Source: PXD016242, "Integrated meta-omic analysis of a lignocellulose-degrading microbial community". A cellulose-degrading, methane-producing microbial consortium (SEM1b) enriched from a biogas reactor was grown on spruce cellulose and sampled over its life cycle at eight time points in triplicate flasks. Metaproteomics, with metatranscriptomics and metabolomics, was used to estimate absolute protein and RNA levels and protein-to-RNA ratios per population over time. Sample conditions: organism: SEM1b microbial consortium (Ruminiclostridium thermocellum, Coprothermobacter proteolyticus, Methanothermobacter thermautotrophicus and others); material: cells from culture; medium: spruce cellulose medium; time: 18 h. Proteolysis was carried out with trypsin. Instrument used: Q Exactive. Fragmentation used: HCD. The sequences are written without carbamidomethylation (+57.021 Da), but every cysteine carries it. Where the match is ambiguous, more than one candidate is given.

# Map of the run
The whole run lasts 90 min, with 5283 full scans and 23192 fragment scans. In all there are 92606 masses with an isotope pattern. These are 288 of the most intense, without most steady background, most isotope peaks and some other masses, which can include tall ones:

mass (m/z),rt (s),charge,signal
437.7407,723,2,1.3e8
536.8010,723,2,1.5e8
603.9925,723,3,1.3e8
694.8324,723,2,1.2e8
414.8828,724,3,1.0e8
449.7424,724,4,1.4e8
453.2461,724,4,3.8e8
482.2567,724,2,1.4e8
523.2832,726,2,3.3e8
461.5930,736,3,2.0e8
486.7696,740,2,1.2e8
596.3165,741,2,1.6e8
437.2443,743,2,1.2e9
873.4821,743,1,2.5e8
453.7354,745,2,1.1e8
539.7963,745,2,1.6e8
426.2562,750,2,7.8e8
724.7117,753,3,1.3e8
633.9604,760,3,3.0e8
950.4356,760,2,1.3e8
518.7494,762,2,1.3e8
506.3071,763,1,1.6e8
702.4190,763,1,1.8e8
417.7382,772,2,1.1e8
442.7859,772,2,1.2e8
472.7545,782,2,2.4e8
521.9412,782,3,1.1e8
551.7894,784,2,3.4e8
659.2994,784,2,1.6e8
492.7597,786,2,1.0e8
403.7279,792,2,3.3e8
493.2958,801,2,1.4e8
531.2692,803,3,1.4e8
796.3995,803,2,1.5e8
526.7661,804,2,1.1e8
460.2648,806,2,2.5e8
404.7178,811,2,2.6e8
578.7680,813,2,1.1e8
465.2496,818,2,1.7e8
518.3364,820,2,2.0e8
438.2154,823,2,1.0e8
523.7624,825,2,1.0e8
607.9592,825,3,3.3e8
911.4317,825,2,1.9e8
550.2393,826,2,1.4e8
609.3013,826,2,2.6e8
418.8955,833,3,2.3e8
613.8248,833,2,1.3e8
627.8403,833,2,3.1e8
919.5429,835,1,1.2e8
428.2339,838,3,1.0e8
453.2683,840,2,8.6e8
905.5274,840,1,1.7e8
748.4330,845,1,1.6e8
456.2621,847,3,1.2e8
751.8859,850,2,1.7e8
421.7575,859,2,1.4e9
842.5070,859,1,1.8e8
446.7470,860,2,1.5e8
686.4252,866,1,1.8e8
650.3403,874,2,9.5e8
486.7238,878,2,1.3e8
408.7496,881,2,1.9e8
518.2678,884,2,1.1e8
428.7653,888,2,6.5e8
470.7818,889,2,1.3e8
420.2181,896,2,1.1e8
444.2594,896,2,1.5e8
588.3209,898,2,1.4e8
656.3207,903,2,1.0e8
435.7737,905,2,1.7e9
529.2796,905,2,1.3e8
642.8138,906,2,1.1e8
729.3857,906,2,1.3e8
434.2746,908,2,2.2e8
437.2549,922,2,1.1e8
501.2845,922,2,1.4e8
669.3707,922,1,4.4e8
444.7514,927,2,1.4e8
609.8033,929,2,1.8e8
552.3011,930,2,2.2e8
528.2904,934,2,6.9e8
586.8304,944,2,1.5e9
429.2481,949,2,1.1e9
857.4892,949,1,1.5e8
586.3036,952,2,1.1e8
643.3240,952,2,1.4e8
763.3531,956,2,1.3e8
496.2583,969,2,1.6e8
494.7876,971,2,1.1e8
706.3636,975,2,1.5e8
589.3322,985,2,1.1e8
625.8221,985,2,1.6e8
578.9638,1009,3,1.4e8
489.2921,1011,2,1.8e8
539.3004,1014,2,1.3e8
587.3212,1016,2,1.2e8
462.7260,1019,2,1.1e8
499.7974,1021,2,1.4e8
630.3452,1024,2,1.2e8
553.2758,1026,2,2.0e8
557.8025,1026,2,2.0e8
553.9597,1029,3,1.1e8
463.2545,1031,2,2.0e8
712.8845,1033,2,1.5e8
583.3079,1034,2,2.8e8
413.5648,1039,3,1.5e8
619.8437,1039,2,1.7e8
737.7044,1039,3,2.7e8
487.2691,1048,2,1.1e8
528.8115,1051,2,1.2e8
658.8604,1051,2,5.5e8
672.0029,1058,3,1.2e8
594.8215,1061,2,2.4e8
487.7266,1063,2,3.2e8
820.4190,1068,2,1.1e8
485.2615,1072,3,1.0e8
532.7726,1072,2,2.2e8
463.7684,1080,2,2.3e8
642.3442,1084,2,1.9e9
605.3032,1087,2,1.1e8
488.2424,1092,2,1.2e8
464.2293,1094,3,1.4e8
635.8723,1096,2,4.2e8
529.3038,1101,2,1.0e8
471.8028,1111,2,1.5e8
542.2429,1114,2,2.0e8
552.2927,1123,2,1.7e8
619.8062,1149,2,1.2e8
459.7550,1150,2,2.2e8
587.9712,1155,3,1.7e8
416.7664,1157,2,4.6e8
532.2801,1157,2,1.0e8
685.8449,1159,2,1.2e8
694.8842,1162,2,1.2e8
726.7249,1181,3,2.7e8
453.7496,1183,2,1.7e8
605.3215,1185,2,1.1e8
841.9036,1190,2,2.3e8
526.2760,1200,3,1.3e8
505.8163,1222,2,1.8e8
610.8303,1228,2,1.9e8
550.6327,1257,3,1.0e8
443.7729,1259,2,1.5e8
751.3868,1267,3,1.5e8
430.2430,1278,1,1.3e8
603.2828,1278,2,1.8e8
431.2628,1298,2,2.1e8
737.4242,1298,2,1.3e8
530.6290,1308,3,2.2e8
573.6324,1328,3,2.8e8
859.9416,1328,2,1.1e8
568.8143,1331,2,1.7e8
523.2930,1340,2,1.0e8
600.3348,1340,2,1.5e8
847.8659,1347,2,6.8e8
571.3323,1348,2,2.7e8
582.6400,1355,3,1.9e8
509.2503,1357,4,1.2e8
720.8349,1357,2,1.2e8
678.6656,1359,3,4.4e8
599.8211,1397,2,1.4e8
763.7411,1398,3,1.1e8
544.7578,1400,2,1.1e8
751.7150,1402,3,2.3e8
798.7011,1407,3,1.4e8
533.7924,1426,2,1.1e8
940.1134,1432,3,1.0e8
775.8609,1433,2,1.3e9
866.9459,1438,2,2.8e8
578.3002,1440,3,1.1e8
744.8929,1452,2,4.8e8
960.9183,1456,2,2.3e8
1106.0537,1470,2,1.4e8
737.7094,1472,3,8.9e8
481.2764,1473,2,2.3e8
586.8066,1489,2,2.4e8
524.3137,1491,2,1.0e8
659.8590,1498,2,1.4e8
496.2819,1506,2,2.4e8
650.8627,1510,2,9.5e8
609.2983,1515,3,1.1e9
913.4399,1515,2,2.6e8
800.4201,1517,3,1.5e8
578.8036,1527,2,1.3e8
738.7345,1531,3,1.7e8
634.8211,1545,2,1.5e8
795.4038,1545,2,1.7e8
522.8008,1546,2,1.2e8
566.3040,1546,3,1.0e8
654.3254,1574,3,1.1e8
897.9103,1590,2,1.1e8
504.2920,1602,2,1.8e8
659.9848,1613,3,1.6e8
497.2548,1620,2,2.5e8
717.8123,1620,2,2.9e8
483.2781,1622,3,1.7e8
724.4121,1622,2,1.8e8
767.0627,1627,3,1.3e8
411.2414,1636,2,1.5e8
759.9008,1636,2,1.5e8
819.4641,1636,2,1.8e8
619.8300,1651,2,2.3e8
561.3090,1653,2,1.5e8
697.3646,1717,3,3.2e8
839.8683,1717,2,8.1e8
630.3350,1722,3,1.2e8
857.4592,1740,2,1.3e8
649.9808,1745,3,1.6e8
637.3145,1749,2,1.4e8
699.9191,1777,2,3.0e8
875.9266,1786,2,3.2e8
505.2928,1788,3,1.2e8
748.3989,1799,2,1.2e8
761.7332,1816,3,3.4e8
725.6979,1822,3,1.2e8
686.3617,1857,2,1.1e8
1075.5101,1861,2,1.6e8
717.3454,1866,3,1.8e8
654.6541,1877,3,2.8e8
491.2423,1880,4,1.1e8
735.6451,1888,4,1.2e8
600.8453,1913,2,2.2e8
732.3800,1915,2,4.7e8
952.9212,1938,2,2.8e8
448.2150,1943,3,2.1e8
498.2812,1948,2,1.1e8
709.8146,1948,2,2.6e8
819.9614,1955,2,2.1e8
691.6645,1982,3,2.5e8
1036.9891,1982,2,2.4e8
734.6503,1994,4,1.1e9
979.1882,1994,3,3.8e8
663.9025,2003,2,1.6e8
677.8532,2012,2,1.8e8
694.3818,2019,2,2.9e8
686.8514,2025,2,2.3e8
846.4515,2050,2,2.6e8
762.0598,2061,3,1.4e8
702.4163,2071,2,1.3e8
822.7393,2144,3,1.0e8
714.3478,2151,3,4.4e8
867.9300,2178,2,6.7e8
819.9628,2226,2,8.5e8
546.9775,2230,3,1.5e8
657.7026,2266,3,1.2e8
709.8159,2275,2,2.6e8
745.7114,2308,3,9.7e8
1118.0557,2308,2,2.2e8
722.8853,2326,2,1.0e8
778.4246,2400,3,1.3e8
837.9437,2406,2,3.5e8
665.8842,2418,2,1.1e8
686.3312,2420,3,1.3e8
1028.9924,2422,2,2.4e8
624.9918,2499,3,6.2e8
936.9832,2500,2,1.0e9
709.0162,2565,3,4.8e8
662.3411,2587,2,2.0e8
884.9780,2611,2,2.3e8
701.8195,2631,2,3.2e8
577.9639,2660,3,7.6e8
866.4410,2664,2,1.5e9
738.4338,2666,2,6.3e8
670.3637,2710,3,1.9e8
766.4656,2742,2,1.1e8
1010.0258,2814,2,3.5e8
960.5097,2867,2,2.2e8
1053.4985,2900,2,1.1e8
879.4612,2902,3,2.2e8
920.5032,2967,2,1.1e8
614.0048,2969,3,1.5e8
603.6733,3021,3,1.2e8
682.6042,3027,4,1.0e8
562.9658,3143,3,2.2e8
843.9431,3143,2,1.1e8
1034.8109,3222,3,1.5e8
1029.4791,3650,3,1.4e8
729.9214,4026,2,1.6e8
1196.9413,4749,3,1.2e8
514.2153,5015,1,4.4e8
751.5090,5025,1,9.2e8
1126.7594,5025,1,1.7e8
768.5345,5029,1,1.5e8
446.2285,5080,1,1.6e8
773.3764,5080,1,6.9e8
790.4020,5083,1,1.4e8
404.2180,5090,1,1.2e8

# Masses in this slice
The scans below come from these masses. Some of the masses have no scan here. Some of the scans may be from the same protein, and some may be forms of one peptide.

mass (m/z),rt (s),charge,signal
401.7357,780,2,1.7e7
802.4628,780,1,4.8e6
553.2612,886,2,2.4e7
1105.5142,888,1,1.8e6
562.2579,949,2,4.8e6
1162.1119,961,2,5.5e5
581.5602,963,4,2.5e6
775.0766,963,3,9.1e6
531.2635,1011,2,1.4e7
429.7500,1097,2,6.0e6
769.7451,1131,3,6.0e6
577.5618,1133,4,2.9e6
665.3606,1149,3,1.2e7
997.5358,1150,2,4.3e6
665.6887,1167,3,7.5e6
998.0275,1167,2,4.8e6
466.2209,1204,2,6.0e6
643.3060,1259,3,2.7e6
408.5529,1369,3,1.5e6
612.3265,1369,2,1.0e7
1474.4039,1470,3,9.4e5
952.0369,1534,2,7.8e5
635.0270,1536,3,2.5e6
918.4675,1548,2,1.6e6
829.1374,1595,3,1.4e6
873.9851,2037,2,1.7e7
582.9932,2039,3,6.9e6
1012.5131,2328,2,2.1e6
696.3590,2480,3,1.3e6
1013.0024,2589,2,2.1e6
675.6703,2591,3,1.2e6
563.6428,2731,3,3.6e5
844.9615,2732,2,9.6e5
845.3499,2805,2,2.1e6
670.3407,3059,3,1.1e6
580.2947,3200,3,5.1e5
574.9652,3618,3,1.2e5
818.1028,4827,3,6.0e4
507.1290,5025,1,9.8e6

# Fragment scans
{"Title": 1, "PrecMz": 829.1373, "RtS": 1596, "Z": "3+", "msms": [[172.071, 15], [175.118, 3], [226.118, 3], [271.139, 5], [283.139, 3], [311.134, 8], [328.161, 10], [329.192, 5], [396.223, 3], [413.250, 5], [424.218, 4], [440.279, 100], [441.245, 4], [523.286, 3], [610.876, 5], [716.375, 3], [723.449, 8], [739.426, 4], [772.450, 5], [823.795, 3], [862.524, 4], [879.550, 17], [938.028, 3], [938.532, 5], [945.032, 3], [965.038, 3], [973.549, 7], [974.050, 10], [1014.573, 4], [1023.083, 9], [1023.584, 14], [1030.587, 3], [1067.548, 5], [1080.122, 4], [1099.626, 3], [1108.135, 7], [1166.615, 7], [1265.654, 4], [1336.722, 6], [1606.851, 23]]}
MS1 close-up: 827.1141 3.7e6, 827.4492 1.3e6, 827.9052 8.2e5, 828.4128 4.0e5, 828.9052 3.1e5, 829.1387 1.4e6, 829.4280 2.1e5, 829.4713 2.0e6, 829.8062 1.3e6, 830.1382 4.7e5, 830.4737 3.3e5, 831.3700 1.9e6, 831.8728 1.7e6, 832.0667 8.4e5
Marked peaks:
ion	m/z
b2	172.07
y1	175.12
b3	271.14
b4-NH3	311.13
b4	328.16
y3	329.19
a5	413.25
b5-NH3	424.22
y8++	440.28
b5	441.25
b6-NH3	523.29
y11++	610.88
y8-NH3	862.52
y8	879.55
y17++	938.03
y17++ isotope	938.53
y18-NH3++	965.04
y18++	973.55
y18++ isotope	974.05
y19-NH3++	1014.57
y19++	1023.08
y19++ isotope	1023.58
y21-NH3++	1099.63
y21++	1108.14
b13	1265.65
b16	1606.85
Top candidate: GNVGIVAATNRPDILDPALLRPGR [90%]
Protein: Proteasome-activating nucleotidase (pan, O26824, Methanothermobacter thermautotrophicus)

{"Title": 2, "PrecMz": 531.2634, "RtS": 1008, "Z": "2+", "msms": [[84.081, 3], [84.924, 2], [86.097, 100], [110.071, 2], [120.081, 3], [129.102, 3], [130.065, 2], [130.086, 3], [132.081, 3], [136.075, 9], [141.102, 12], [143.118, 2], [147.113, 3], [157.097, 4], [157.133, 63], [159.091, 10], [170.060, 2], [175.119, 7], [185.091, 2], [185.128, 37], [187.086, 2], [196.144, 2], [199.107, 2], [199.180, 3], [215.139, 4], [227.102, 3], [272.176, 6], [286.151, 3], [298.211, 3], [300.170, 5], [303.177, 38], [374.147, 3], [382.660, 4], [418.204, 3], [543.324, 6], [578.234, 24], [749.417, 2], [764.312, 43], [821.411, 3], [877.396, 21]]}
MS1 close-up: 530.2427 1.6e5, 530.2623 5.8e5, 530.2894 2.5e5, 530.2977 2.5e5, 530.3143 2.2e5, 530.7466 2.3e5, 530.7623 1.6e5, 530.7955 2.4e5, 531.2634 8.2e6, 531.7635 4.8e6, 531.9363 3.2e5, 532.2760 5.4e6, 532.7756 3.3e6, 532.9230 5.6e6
Marked peaks:
ion	m/z
Imm-L/I	86.10
a2	157.13
Imm-W	159.09
y1	175.12
b2	185.13
int. IW-CO	272.18
y2-NH3	286.15
b3	298.21
int. IW	300.17
y2	303.18
y5-NH3++	374.15
y5++	382.66
y3	418.20
y4	578.23
y5	764.31
y6	877.40
Top candidate: AIIWCDQR [99%]
Protein: Xylulose kinase (xylB1, L7VMM9, Thermoclostridium stercorarium)

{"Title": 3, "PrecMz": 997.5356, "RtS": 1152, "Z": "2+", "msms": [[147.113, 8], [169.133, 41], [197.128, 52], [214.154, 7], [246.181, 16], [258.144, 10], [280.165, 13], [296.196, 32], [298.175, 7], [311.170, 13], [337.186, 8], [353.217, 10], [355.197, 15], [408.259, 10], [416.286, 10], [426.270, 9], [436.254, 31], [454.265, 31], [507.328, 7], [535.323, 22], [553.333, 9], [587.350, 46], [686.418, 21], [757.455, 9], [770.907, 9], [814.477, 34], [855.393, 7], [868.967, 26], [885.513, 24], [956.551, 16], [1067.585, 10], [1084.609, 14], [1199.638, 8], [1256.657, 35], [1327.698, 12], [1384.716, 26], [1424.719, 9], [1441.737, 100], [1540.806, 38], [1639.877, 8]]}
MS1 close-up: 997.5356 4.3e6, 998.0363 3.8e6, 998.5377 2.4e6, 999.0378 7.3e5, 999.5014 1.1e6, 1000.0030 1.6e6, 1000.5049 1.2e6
Marked peaks:
ion	m/z
y1	147.11
int. PV-CO	169.13
int. PV	197.13
y2	246.18
b3	258.14
int. TPV-H2O	280.17
int. PVV	296.20
int. TPV	298.18
b4-H2O	337.19
int. PVVG	353.22
b4	355.20
y4	416.29
a5	426.27
b5-H2O	436.25
b5	454.27
b6-H2O	535.32
b6	553.33
y6	587.35
y7	686.42
y8	757.46
y18++	770.91
y9	814.48
y20++	868.97
y10	885.51
y11	956.55
y12-NH3	1067.59
y12	1084.61
y13	1199.64
y14	1256.66
y15	1327.70
y16	1384.72
y17-NH3	1424.72
y17	1441.74
y18	1540.81
y19	1639.88
Top candidate: VGTPVVGGAGDQAAGAVGNGIVK [99%]
Protein: Xylulose kinase (xylB1, L7VMM9, Thermoclostridium stercorarium)

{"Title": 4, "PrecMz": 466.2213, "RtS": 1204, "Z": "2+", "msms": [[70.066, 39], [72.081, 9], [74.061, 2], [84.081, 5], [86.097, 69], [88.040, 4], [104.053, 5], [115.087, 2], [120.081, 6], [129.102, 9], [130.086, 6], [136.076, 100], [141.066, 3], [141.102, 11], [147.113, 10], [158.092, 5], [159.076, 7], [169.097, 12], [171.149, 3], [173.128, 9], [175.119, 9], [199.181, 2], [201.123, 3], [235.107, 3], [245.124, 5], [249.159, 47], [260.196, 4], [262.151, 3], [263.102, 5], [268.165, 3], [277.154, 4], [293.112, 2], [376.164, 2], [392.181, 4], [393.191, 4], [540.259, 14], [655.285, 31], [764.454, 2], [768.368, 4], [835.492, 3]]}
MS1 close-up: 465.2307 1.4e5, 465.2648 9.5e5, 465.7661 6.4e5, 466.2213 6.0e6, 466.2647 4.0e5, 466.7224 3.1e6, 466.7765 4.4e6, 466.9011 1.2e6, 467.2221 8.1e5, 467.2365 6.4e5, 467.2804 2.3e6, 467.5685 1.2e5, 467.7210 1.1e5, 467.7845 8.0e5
Marked peaks:
ion	m/z
Imm-L/I	86.10
Imm-D	88.04
Imm-M	104.05
Imm-F	120.08
Imm-Y	136.08
y1-NH3	158.09
y1	175.12
int. DF-CO	235.11
y2-NH3	245.12
a2	249.16
y2	262.15
int. DF	263.10
b2	277.15
y3-NH3	376.16
b3	392.18
y3	393.19
y4	540.26
y5	655.29
y6	768.37
Top candidate: YIDFMSR [99%]
Protein: M18 family aminopeptidase (TEPIRE1_0155, U4QBN8, Tepidanaerobacter acetatoxydans)

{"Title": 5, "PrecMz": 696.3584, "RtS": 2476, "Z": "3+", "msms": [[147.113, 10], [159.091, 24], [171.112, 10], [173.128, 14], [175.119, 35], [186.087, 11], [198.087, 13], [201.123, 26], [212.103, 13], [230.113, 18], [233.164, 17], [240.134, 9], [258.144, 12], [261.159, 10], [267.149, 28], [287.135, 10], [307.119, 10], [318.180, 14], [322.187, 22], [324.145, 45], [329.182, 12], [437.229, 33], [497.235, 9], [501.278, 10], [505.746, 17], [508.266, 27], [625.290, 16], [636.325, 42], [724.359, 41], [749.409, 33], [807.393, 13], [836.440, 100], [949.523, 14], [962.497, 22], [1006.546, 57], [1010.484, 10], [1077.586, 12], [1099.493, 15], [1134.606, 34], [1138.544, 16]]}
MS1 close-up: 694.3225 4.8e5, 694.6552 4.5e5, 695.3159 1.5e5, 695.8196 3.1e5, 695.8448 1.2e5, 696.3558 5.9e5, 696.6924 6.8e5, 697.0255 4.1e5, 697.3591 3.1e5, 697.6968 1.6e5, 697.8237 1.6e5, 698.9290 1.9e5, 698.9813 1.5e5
Marked peaks:
ion	m/z
Imm-W	159.09
int. GL	171.11
int. VT-CO	173.13
y1	175.12
int. QG	186.09
int. VT	201.12
int. TQ-H2O	212.10
int. TQ	230.11
int. GVT-H2O	240.13
int. GVT	258.14
int. TQG	287.14
y2	322.19
b2	324.15
int. VTQ	329.18
b3	437.23
b9-NH3++	497.24
b9++	505.75
y3	508.27
b5	625.29
y4	636.33
b6	724.36
y5	749.41
b7-H2O	807.39
y6	836.44
y7	949.52
y8	1006.55
b9	1010.48
y9	1077.59
y10	1134.61
b11	1138.54
Top candidate: WHIMGVTQGAGLSLQWFR [99%]
Protein: Xylulose kinase (xylB1, L7VMM9, Thermoclostridium stercorarium)

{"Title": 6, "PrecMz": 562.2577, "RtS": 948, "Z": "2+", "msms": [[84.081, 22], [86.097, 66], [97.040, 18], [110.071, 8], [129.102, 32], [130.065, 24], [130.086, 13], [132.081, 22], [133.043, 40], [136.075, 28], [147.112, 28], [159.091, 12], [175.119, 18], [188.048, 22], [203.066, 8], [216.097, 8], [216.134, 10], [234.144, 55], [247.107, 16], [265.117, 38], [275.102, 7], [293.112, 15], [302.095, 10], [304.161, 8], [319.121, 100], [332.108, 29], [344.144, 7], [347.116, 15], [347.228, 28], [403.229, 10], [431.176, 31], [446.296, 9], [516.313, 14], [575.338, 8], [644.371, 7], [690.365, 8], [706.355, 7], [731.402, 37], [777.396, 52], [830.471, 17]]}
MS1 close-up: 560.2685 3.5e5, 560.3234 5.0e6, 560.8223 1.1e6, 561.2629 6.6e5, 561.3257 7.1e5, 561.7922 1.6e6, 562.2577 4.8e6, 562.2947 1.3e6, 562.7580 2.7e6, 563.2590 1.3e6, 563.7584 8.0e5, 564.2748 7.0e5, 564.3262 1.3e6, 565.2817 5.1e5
Marked peaks:
ion	m/z
Imm-K-NH3	84.08
Imm-L/I	86.10
y1-H2O	129.10
y1-NH3	130.09
a1	133.04
y1	147.11
Imm-W	159.09
int. SD	203.07
y2-H2O	216.13
y2	234.14
a2	319.12
int. SDE	332.11
int. DEV	344.14
b2	347.12
y3	347.23
int. SDEV	431.18
y4	446.30
y5	575.34
y6	690.37
y7	777.40
Top candidate: CWSDEVISK [99%]
Protein: Xylulose kinase (xylB1, L7VMM9, Thermoclostridium stercorarium)

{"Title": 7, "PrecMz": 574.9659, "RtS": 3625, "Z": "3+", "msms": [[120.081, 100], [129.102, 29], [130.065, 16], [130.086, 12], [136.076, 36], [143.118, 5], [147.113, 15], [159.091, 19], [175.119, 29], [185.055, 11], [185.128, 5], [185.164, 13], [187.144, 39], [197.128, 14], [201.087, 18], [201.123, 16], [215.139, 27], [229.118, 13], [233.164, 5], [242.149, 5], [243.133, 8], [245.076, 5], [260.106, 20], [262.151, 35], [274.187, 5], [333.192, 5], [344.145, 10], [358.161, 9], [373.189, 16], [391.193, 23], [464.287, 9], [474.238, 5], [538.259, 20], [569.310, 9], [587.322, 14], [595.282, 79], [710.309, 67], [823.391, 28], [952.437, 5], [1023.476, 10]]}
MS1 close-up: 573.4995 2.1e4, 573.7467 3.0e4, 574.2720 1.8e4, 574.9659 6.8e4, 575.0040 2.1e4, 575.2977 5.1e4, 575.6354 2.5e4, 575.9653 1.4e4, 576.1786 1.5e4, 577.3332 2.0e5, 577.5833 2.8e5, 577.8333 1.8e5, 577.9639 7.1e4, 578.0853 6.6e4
Marked peaks:
ion	m/z
Imm-F	120.08
y1	175.12
int. LA	185.13
a2	187.14
b2-H2O	197.13
int. AE	201.09
int. LD-CO	201.12
b2	215.14
int. LD	229.12
int. QL	242.15
int. EL	243.13
int. MQ	260.11
y2	262.15
int. ELD	358.16
int. LMQ	373.19
y3	391.19
b4	474.24
y4	538.26
b5-H2O	569.31
b5	587.32
y5	595.28
y6	710.31
y7	823.39
y8	952.44
y9	1023.48
Top candidate: TLMQLLAELDGFESR [90%]
Protein: Proteasome-activating nucleotidase (pan, O26824, Methanothermobacter thermautotrophicus)

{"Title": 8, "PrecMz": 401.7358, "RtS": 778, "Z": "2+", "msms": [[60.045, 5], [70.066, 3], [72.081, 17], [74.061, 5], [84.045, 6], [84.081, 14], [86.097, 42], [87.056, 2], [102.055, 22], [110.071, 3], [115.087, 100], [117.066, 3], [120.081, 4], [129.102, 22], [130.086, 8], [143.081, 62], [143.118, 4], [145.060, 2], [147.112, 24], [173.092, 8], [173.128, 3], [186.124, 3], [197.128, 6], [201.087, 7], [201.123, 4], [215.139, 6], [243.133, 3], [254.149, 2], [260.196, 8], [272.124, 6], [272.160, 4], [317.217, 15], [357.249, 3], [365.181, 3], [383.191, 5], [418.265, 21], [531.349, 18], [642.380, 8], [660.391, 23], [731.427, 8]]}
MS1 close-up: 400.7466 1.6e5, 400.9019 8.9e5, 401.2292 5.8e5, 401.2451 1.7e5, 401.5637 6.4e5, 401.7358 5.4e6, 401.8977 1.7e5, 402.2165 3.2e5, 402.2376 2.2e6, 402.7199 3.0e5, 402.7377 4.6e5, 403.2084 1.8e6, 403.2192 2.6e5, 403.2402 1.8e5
Marked peaks:
ion	m/z
Imm-T	74.06
Imm-E-H2O	84.05
Imm-K-NH3	84.08
Imm-L/I	86.10
Imm-E	102.06
a2	115.09
y1-H2O	129.10
y1-NH3	130.09
b2	143.08
y1	147.11
int. AE-CO	173.09
int. LT-H2O	197.13
int. AE	201.09
y4-NH3++	201.12
int. LT	215.14
int. EL	243.13
int. LTG-H2O	254.15
y2	260.20
b3	272.12
int. LTG	272.16
y3	317.22
y4	418.27
y5	531.35
y6-H2O	642.38
y6	660.39
y7	731.43
Top candidate: AAELTGLK [99%]
Protein: Xylulose kinase (xylB1, L7VMM9, Thermoclostridium stercorarium)

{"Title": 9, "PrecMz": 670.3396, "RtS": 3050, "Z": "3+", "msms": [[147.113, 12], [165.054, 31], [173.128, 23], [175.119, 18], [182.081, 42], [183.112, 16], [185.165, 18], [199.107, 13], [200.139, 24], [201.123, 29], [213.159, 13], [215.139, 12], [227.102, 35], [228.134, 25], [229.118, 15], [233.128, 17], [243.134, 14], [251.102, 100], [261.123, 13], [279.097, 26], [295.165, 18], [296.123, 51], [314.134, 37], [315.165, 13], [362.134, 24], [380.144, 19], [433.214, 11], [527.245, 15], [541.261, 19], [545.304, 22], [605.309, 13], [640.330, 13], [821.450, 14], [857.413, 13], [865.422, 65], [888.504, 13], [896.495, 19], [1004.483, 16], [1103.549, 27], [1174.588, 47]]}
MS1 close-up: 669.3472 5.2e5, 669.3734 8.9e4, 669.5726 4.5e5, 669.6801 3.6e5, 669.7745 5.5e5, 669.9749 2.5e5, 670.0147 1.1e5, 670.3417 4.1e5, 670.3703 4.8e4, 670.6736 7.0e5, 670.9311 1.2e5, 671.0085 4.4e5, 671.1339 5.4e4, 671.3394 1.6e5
Marked peaks:
ion	m/z
y1	175.12
a2	201.12
b2	229.12
y7++	433.21
y5	605.31
y7	865.42
Top candidate: VEPGSN[Deamidated]GIIYLPYLMGER [60%]
Protein: Xylulose kinase (xylB1, L7VMM9, Thermoclostridium stercorarium), if the peptide is right

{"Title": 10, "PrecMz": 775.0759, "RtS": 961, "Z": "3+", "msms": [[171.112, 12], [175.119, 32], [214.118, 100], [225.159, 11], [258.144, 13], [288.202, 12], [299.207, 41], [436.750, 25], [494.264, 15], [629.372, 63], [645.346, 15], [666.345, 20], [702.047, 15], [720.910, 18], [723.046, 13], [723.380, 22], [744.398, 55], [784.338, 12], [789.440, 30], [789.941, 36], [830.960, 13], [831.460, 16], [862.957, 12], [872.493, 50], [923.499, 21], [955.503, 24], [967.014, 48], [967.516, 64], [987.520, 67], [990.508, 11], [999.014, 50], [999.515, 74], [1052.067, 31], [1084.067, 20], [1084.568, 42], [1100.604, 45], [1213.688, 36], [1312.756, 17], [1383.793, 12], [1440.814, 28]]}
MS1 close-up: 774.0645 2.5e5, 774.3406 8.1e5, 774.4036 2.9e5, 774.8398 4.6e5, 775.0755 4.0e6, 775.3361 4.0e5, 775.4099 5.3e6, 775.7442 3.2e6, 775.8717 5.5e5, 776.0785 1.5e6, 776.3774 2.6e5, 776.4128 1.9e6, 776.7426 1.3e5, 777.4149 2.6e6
Marked peaks:
ion	m/z
int. GL	171.11
y1	175.12
b3	214.12
int. GLS	258.14
y2	288.20
y7++	436.75
y8++	494.26
y5	629.37
y13++	720.91
y20+++	723.05
y20+++ isotope	723.38
y6	744.40
y14++	789.44
y14++ isotope	789.94
y15-CH4SO++	830.96
y15-CH4SO++ isotope	831.46
y15++	862.96
y7	872.49
y17-CH4SO++	923.50
y17++	955.50
y18-CH4SO++	967.01
y18-CH4SO++ isotope	967.52
y8	987.52
y18-NH3++	990.51
y18++	999.01
y18++ isotope	999.52
y20-CH4SO++	1052.07
y20++	1084.07
y20++ isotope	1084.57
y9	1100.60
y10	1213.69
y11	1312.76
y12	1383.79
y13	1440.81
Top candidate: GVGLSGQM[Oxidation]HGAVLLDKDNQVLR [99%]
Protein: Xylulose kinase (xylB1, L7VMM9, Thermoclostridium stercorarium)

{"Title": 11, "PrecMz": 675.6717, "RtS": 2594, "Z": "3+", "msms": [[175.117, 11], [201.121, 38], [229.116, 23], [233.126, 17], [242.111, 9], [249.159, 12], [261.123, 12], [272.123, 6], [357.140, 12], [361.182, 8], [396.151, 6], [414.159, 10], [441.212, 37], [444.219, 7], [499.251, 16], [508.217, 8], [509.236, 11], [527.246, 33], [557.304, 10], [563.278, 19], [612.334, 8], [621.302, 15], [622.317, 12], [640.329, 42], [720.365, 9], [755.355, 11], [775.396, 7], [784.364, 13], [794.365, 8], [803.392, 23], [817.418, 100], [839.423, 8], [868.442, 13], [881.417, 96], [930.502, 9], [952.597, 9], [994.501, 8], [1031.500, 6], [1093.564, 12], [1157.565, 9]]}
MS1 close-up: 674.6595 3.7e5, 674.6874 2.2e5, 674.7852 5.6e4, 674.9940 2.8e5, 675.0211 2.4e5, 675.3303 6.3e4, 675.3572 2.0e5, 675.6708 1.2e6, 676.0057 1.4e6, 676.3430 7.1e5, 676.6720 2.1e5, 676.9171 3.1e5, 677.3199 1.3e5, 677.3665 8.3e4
Marked peaks:
ion	m/z
y1	175.12
a2	201.12
b2	229.12
int. PY-CO	233.13
int. PGS	242.11
int. PY	261.12
int. PGSN[Deamidated]	357.14
y3	361.18
int. PGSN[Deamidated]G	414.16
y7++	441.21
y4-CH4SO	444.22
y4	508.22
int. PGSN[Deamidated]GI	527.25
y5-CH4SO	557.30
y5	621.30
y6-CH4SO	720.37
b8	755.36
y6	784.36
y7-CH4SO	817.42
b9	868.44
y7	881.42
y8-CH4SO	930.50
y8	994.50
b10	1031.50
y9-CH4SO	1093.56
y9	1157.57
Top candidate: VEPGSN[Deamidated]GIIYLPYLM[Oxidation]GER [90%]
Protein: Xylulose kinase (xylB1, L7VMM9, Thermoclostridium stercorarium)

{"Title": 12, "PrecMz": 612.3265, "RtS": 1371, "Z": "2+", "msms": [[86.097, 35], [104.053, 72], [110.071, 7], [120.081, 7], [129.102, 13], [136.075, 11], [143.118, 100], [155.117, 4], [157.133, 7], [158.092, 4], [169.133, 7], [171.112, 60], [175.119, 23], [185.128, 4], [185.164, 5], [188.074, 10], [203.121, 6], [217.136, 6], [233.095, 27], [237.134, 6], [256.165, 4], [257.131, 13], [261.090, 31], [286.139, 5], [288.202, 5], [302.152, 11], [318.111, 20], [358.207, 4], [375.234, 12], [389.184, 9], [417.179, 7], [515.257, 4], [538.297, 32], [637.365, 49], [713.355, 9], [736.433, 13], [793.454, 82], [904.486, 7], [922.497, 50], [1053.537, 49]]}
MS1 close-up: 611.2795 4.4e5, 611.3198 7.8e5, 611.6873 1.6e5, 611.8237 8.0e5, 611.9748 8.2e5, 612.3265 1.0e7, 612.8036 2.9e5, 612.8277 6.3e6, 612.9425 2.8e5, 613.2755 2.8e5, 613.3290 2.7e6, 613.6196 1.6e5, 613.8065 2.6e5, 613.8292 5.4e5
Marked peaks:
ion	m/z
Imm-L/I	86.10
Imm-M	104.05
Imm-Y	136.08
a2	143.12
y1-NH3	158.09
b2	171.11
y1	175.12
int. ME-CO	233.10
int. GVV	256.17
int. ME	261.09
int. EGV	286.14
y2	288.20
b3	302.15
int. MEG	318.11
y3-NH3	358.21
y3	375.23
int. VMEG	417.18
y4	538.30
y5	637.37
y6	736.43
y7	793.45
y8-H2O	904.49
y8	922.50
y9	1053.54
Top candidate: AVMEGVVYSLR [99%]
Protein: Xylulose kinase (xylB1, L7VMM9, Thermoclostridium stercorarium)

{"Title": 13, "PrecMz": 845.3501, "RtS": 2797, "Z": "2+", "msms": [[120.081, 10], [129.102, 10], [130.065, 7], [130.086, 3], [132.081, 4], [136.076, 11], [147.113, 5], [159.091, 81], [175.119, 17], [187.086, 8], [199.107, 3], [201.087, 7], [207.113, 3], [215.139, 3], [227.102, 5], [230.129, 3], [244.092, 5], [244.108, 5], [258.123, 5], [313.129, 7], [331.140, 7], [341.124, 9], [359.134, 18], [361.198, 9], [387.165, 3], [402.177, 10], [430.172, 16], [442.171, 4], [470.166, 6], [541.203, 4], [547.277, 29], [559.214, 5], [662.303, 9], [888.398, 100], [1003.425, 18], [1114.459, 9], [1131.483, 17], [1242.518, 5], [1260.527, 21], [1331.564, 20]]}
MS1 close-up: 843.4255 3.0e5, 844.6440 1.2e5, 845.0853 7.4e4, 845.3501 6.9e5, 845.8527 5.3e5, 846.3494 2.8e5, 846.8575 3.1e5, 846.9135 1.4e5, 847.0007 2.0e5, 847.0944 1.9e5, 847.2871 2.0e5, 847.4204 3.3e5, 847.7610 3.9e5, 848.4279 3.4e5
Marked peaks:
ion	m/z
Imm-W	159.09
y1	175.12
int. PE-CO	199.11
int. AE	201.09
int. PE	227.10
int. WA-CO	230.13
int. QD	244.09
int. GW	244.11
int. WA	258.12
a3	331.14
b3-H2O	341.12
b3	359.13
y2	361.20
int. WAE	387.17
a4	402.18
b4	430.17
b5-H2O	541.20
y3	547.28
b5	559.21
y4	662.30
y6	888.40
y7	1003.43
y8-NH3	1114.46
y8	1131.48
y9-H2O	1242.52
y9	1260.53
y10	1331.56
Top candidate: N[Deamidated]GWAEQDPEDWWR [98%]
Protein: Xylulose kinase (xylB1, L7VMM9, Thermoclostridium stercorarium)

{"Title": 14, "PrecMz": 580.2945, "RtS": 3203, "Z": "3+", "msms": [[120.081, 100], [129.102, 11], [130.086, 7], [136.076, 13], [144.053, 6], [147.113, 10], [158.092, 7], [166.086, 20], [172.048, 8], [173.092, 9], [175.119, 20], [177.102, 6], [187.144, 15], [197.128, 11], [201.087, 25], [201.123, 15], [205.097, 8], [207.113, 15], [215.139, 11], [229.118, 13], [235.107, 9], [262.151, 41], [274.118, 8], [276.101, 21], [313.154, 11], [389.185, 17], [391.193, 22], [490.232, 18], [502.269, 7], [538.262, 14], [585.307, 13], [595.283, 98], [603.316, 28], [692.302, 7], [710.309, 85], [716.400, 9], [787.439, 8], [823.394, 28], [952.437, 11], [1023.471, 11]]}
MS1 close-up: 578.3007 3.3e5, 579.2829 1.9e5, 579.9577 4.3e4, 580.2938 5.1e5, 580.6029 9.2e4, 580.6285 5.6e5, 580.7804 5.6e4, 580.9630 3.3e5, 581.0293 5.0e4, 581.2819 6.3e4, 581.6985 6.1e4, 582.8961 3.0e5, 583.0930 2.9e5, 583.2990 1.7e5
Compared with scan 7, this peptide measures about 15.99 Da heavier. The peaks in common include that scan's y2, y3, y4, y5, y6, y7, y8 and y9. Moved by the same mass: scan 7's b4 to 490.23, b5 to 603.32.
Marked peaks:
ion	m/z
Imm-F	120.08
y1-NH3	158.09
int. AE-CO	173.09
y1	175.12
int. GF-CO	177.10
a2	187.14
b2-H2O	197.13
int. AE	201.09
int. LD-CO	201.12
int. GF	205.10
b2	215.14
int. LD	229.12
y2	262.15
int. M[Oxidation]Q	276.10
int. LM[Oxidation]Q	389.19
y3	391.19
b4	490.23
int. LM[Oxidation]QL	502.27
y4	538.26
b5-H2O	585.31
y5	595.28
b5	603.32
y6-H2O	692.30
y6	710.31
b6	716.40
b7	787.44
y7	823.39
y8	952.44
y9	1023.47
Top candidate: TLM[Oxidation]QLLAELDGFESR [99%]
Protein: Proteasome-activating nucleotidase (pan, O26824, Methanothermobacter thermautotrophicus)

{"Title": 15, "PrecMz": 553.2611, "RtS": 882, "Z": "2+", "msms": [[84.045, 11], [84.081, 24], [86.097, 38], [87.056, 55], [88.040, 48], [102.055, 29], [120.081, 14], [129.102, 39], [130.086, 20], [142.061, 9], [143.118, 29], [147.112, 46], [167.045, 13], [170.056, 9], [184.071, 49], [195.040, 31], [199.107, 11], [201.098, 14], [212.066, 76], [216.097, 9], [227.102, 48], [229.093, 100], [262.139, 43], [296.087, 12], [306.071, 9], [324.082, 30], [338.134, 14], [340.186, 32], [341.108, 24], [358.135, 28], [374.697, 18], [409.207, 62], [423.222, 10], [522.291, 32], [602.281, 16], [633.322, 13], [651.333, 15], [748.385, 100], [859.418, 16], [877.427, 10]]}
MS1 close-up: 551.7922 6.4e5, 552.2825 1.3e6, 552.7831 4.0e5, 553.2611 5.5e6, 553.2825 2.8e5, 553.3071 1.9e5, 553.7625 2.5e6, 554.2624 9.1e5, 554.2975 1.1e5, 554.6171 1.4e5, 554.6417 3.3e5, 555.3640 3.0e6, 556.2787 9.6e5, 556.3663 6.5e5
Marked peaks:
ion	m/z
Imm-E-H2O	84.05
Imm-K-NH3	84.08
Imm-L/I	86.10
a1	87.06
Imm-D	88.04
Imm-E	102.06
Imm-F	120.08
y1-H2O	129.10
y1-NH3	130.09
y1	147.11
int. EP-CO	199.11
a2	201.10
b2-NH3	212.07
int. EP	227.10
b2	229.09
y2	262.14
int. PEI	340.19
b3-NH3	341.11
b3	358.14
y6++	374.70
y3	409.21
y4	522.29
int. PEIFD	602.28
y5-H2O	633.32
y5	651.33
y6	748.39
y7-H2O	859.42
y7	877.43
Top candidate: NNEPEIFDK [99%]
Protein: Xylulose kinase (xylB1, L7VMM9, Thermoclostridium stercorarium)

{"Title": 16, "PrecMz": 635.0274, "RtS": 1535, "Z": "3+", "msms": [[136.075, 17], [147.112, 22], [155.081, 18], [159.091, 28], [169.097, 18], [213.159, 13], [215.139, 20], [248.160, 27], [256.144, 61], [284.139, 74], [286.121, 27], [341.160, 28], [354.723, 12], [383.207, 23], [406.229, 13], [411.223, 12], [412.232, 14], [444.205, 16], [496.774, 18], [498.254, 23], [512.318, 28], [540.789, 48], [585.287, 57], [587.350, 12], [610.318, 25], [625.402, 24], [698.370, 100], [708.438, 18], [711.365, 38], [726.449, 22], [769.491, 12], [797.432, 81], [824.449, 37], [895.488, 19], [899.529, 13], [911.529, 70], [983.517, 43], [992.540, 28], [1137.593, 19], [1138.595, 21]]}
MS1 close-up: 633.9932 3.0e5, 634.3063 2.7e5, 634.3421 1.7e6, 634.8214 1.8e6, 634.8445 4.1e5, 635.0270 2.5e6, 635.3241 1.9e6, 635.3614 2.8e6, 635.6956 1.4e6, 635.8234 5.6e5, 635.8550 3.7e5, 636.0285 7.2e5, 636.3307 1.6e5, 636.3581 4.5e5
Marked peaks:
ion	m/z
y1	147.11
b6-H2O++	354.72
y4	406.23
y10++	496.77
b4	512.32
y6	610.32
b5	625.40
b6-H2O	708.44
y7	711.37
b6	726.45
y8	824.45
y9	895.49
b8	911.53
y10	992.54
Top candidate: RLIEITANPALTGFTASK [99%]
Protein: Xylulose kinase (xylB1, L7VMM9, Thermoclostridium stercorarium)

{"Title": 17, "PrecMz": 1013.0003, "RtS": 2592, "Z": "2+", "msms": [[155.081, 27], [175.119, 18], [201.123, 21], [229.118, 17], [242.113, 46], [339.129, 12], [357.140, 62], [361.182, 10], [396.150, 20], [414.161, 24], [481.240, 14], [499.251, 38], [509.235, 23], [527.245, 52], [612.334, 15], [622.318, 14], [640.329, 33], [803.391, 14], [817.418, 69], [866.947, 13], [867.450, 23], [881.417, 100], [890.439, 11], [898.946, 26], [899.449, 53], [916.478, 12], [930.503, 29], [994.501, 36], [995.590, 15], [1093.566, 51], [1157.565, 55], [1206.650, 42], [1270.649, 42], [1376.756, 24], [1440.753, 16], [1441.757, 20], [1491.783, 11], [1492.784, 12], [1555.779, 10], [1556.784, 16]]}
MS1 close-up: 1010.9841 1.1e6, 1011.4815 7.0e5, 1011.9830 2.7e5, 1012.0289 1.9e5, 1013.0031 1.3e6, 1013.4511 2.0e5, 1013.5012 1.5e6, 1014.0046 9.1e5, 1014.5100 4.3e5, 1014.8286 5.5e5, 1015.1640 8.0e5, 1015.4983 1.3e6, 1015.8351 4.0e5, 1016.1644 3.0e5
The same neutral mass as scan 11, at another charge and at about the same time. The peaks in common include that scan's b2, y1, y3, y7, y8 and y9.
Marked peaks:
ion	m/z
y1	175.12
a2	201.12
b2	229.12
int. PGS	242.11
int. PGSN[Deamidated]	357.14
y3	361.18
int. PGSN[Deamidated]G	414.16
int. PGSN[Deamidated]GI	527.25
y7-CH4SO	817.42
y16-CH4SO++	866.95
y16-CH4SO++ isotope	867.45
y7	881.42
y16-NH3++	890.44
y16++	898.95
y16++ isotope	899.45
y8-CH4SO	930.50
y8	994.50
y9-CH4SO	1093.57
y9	1157.57
y10-CH4SO	1206.65
y10	1270.65
y12-CH4SO	1376.76
y12	1440.75
y12 isotope	1441.76
y13-CH4SO	1491.78
y13-CH4SO isotope	1492.78
y13	1555.78
y13 isotope	1556.78
Top candidate: VEPGSN[Deamidated]GIIYLPYLM[Oxidation]GER [98%]
Protein: Xylulose kinase (xylB1, L7VMM9, Thermoclostridium stercorarium)

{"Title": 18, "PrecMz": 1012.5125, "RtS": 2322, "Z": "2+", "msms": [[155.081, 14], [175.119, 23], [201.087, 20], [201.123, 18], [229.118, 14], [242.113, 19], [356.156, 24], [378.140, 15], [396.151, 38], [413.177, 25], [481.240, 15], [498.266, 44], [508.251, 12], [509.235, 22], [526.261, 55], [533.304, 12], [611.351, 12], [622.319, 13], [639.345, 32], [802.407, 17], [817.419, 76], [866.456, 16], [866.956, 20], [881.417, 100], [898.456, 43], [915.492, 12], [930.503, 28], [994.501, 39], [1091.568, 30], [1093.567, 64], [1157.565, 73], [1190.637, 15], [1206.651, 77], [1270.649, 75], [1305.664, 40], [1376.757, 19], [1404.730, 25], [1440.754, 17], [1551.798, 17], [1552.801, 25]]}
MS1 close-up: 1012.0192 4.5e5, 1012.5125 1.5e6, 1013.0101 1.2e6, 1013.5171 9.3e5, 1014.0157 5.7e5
Relative to scan 17, the neutral mass is about 0.98 Da lighter. Recurring here: scan 17's b2, y1, y7, y8, y9, y10 and y12. Moved by the same mass, divided by the ion's charge: that scan's y16++ to 898.46.
Marked peaks:
ion	m/z
y1	175.12
a2	201.12
b2	229.12
int. PGS	242.11
int. PGSN	356.16
int. PGSNG	413.18
int. PGSNGI	526.26
y7-CH4SO	817.42
y16-CH4SO++	866.46
y16-CH4SO++ isotope	866.96
y7	881.42
y16++	898.46
y8-CH4SO	930.50
y8	994.50
y9-CH4SO	1093.57
y9	1157.57
y10-CH4SO	1206.65
y10	1270.65
y12-CH4SO	1376.76
y12	1440.75
Top candidate: VEPGSNGIIYLPYLM[Oxidation]GER [90%]
Protein: Xylulose kinase (xylB1, L7VMM9, Thermoclostridium stercorarium)

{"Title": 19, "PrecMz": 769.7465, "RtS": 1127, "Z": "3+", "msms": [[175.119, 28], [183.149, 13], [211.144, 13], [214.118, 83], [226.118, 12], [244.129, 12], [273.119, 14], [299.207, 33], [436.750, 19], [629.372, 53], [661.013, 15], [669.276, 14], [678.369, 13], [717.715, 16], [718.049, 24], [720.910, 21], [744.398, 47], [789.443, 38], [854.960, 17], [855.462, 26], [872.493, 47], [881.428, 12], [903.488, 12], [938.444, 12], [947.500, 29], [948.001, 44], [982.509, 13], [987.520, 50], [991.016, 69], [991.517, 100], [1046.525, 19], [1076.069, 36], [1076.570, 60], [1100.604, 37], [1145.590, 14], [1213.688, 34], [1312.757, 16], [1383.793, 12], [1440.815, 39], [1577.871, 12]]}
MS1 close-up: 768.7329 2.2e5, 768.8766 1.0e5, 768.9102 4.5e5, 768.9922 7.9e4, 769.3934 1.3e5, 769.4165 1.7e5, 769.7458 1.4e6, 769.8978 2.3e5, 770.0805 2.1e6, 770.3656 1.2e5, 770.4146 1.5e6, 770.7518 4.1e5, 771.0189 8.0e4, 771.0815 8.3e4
Compared with scan 10, the neutral mass is about 15.99 Da lighter. Recurring here: scan 10's y8, y9, y10, y11, y12, y13, y13++ and y14++. Shifted by that mass, divided by the ion's charge: that scan's y15++ to 854.96, y17++ to 947.50, y18++ to 991.02, y20++ to 1076.07, y20+++ to 717.72.
Marked peaks:
ion	m/z
y1	175.12
b3	214.12
int. DK	244.13
int. SGQ	273.12
y7++	436.75
y5	629.37
y20+++	717.72
y20+++ isotope	718.05
y13++	720.91
y6	744.40
y14++	789.44
y15++	854.96
y7-NH3	855.46
y7	872.49
y17++	947.50
y17++ isotope	948.00
y18-NH3++	982.51
y8	987.52
y18++	991.02
y18++ isotope	991.52
y20++	1076.07
y20++ isotope	1076.57
y9	1100.60
y10	1213.69
y11	1312.76
y12	1383.79
y13	1440.82
y14	1577.87
Top candidate: GVGLSGQMHGAVLLDKDNQVLR [99%]
Protein: Xylulose kinase (xylB1, L7VMM9, Thermoclostridium stercorarium)

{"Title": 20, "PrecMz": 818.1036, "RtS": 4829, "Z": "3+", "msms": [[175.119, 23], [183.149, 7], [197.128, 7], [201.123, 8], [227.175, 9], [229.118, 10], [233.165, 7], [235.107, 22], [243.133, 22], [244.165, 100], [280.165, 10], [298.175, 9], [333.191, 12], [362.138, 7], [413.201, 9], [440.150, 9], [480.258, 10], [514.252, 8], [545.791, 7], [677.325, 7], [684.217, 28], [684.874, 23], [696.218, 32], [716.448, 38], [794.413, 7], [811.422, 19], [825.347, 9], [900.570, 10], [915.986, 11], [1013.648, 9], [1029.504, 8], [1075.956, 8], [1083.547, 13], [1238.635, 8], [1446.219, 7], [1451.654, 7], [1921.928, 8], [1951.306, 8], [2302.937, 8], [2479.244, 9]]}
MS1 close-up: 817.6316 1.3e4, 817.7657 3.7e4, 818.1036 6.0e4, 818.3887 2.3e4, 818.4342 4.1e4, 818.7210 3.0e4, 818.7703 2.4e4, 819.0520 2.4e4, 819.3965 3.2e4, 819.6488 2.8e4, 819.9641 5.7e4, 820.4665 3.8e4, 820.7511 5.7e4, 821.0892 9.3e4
Marked peaks: no ion series assigned
Top candidate: no confident match

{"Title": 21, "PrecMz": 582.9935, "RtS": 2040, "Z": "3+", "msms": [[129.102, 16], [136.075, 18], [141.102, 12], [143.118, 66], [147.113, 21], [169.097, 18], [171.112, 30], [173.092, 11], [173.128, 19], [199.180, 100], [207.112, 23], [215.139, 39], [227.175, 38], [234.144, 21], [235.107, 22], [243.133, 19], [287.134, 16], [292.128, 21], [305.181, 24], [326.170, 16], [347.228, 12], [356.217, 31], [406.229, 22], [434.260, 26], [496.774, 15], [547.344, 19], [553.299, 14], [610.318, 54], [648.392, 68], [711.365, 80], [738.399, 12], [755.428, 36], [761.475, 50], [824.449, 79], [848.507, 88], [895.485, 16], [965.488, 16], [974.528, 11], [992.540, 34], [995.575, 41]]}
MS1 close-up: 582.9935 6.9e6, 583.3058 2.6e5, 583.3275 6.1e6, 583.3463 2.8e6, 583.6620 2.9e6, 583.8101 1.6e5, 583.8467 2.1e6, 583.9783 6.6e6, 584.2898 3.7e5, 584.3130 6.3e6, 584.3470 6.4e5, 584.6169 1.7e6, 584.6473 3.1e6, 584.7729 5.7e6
Against scan 16, the neutral mass is about 156.10 Da lighter. The peaks in common include scan 16's y1, y4, y6, y7, y8, y9, y10 and y10++. Moved by the same mass: that scan's b4 to 356.22 (b3 here), b8 to 755.43 (b7 here).
Marked peaks:
ion	m/z
y1-H2O	129.10
int. PA-CO	141.10
y1	147.11
int. PA	169.10
int. TA	173.09
a2	199.18
int. IT	215.14
b2	227.18
y2	234.14
int. IE	243.13
int. TAN	287.13
y3	305.18
b3	356.22
y4	406.23
y10++	496.77
y5	553.30
y6	610.32
y7	711.37
b7-NH3	738.40
b7	755.43
y8	824.45
y9	895.49
y10-H2O	974.53
y10	992.54
Top candidate: LIEITANPALTGFTASK [99%]
Protein: Xylulose kinase (xylB1, L7VMM9, Thermoclostridium stercorarium)

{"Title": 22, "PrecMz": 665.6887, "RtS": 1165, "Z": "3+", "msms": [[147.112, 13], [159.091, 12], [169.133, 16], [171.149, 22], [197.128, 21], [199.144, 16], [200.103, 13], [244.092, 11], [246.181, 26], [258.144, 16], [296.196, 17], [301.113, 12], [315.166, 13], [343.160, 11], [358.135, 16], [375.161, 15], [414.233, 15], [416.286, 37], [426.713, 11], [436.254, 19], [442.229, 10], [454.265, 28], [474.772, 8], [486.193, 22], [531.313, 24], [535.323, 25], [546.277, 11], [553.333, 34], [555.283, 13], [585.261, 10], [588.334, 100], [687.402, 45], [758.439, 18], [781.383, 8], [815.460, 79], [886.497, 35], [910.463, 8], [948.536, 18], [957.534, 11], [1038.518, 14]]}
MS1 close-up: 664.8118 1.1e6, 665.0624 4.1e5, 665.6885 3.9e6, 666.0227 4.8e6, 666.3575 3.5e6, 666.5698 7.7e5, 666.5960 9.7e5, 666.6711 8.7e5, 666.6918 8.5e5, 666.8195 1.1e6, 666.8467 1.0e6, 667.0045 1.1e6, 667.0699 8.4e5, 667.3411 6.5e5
Compared with scan 3, this peptide measures about 0.99 Da heavier. Recurring here: that scan's b3, b5, b6, y1, y2 and y4. Shifted by that mass: that scan's y6 to 588.33, y7 to 687.40, y8 to 758.44, y9 to 815.46, y10 to 886.50.
Marked peaks:
ion	m/z
y1	147.11
int. PV-CO	169.13
int. VV-CO	171.15
int. PV	197.13
int. VV	199.14
int. QA	200.10
int. DQ	244.09
y2	246.18
b3	258.14
int. PVV	296.20
int. GDQ	301.11
int. AVGN[Deamidated]	343.16
y4	416.29
b5-H2O	436.25
b5	454.27
y5	531.31
b6-H2O	535.32
b6	553.33
y6	588.33
y7	687.40
y8	758.44
y9	815.46
y10	886.50
b11	910.46
y11	957.53
b12	1038.52
Top candidate: VGTPVVGGAGDQAAGAVGN[Deamidated]GIVK [98%]
Protein: Xylulose kinase (xylB1, L7VMM9, Thermoclostridium stercorarium)

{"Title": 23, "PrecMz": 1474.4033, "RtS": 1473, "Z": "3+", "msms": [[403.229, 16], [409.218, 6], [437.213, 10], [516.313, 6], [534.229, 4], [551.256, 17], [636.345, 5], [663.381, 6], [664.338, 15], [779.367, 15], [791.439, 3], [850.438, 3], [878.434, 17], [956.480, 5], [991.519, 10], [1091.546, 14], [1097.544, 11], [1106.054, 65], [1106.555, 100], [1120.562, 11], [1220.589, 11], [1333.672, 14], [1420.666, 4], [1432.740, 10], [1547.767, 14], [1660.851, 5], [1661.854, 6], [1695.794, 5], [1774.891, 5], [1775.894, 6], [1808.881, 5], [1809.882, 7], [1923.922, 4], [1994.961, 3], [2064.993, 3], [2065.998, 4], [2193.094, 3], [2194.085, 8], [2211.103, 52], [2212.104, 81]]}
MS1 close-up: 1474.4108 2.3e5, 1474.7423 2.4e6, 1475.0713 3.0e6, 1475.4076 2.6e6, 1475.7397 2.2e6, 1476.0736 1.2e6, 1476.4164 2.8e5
Marked peaks: no ion series assigned
Top candidate: no confident match

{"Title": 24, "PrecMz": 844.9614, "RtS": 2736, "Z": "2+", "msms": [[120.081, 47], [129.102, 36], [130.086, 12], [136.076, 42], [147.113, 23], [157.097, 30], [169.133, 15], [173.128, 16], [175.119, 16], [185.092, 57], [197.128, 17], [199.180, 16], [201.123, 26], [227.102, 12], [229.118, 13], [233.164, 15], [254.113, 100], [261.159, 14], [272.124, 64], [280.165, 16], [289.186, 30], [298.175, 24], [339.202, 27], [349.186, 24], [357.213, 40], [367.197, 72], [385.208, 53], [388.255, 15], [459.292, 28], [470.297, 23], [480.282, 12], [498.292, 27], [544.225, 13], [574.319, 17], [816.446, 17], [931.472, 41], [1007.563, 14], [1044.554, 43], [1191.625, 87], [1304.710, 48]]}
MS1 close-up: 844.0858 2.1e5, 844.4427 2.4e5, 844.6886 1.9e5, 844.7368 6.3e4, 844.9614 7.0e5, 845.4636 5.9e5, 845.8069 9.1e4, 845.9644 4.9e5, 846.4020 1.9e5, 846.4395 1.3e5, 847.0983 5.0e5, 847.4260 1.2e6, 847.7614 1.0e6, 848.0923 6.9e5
Marked peaks:
ion	m/z
Imm-F	120.08
y1-H2O	129.10
y1-NH3	130.09
y1	147.11
a2	157.10
b2	185.09
y2-NH3	201.12
int. ID	229.12
int. IF-CO	233.16
b3-H2O	254.11
int. IF	261.16
b3	272.12
int. PSI-H2O	280.17
y3	289.19
int. PSI	298.18
a4	357.21
b4-H2O	367.20
b4	385.21
y4	388.26
y5	459.29
a5	470.30
b5-H2O	480.28
b5	498.29
y6	574.32
y8	816.45
y9	931.47
y10	1044.55
y11	1191.63
y12	1304.71
Top candidate: SPSIIFIDEIDAVAAK [99%]
Protein: Proteasome-activating nucleotidase (pan, O26824, Methanothermobacter thermautotrophicus)

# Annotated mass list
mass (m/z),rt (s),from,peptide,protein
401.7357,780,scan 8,AAELTGLK,xylB1
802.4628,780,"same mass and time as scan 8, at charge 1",AAELTGLK,xylB1
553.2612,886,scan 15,NNEPEIFDK,xylB1
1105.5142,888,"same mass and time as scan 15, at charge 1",NNEPEIFDK,xylB1
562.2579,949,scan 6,CWSDEVISK,xylB1
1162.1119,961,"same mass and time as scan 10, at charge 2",GVGLSGQM[Oxidation]HGAVLLDKDNQVLR,xylB1
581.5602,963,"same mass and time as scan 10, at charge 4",GVGLSGQM[Oxidation]HGAVLLDKDNQVLR,xylB1
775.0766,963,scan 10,GVGLSGQM[Oxidation]HGAVLLDKDNQVLR,xylB1
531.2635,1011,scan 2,AIIWCDQR,xylB1
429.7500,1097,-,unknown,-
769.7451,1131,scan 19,GVGLSGQMHGAVLLDKDNQVLR,xylB1
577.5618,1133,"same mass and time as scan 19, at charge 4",GVGLSGQMHGAVLLDKDNQVLR,xylB1
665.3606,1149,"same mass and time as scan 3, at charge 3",VGTPVVGGAGDQAAGAVGNGIVK,xylB1
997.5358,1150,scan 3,VGTPVVGGAGDQAAGAVGNGIVK,xylB1
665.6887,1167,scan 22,VGTPVVGGAGDQAAGAVGN[Deamidated]GIVK,xylB1
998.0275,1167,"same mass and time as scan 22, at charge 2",VGTPVVGGAGDQAAGAVGN[Deamidated]GIVK,xylB1
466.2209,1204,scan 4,YIDFMSR,M18 family aminopeptidase (U4QBN8)
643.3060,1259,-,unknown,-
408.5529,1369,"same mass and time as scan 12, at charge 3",AVMEGVVYSLR,xylB1
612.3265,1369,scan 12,AVMEGVVYSLR,xylB1
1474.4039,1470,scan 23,unknown,-
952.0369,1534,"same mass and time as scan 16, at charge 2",RLIEITANPALTGFTASK,xylB1
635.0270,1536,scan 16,RLIEITANPALTGFTASK,xylB1
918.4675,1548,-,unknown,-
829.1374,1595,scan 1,GNVGIVAATNRPDILDPALLRPGR,pan
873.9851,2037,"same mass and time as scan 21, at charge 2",LIEITANPALTGFTASK,xylB1
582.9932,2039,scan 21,LIEITANPALTGFTASK,xylB1
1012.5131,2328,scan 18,VEPGSNGIIYLPYLM[Oxidation]GER,xylB1
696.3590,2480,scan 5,WHIMGVTQGAGLSLQWFR,xylB1
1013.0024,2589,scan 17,VEPGSN[Deamidated]GIIYLPYLM[Oxidation]GER,xylB1
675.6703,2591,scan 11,VEPGSN[Deamidated]GIIYLPYLM[Oxidation]GER,xylB1
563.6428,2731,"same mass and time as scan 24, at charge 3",SPSIIFIDEIDAVAAK,pan
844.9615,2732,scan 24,SPSIIFIDEIDAVAAK,pan
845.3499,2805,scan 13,N[Deamidated]GWAEQDPEDWWR,xylB1
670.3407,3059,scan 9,VEPGSN[Deamidated]GIIYLPYLMGER (uncertain),"xylB1, if the peptide is right"
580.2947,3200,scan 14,TLM[Oxidation]QLLAELDGFESR,pan
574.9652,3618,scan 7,TLMQLLAELDGFESR,pan
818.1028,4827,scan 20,unknown,-
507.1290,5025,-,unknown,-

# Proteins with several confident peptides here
- Scans 1, 7, 14 and 24: 3 peptides of Proteasome-activating nucleotidase (pan, O26824, Methanothermobacter thermautotrophicus). These scans cover residues 244-259 and 274-312 of its 410 residues.
- Scans 2, 3, 5, 6, 8, 10, 11, 12, 13, 15, 16, 17, 18, 19, 21 and 22: 12 peptides of Xylulose kinase (xylB1, L7VMM9, Thermoclostridium stercorarium). These scans cover residues 40-52, 74-95, 97-104, 120-137, 143-151, 189-197, 222-252, 292-309, 338-355 and 382-392 of its 508 residues. Scan 9 may belong here too.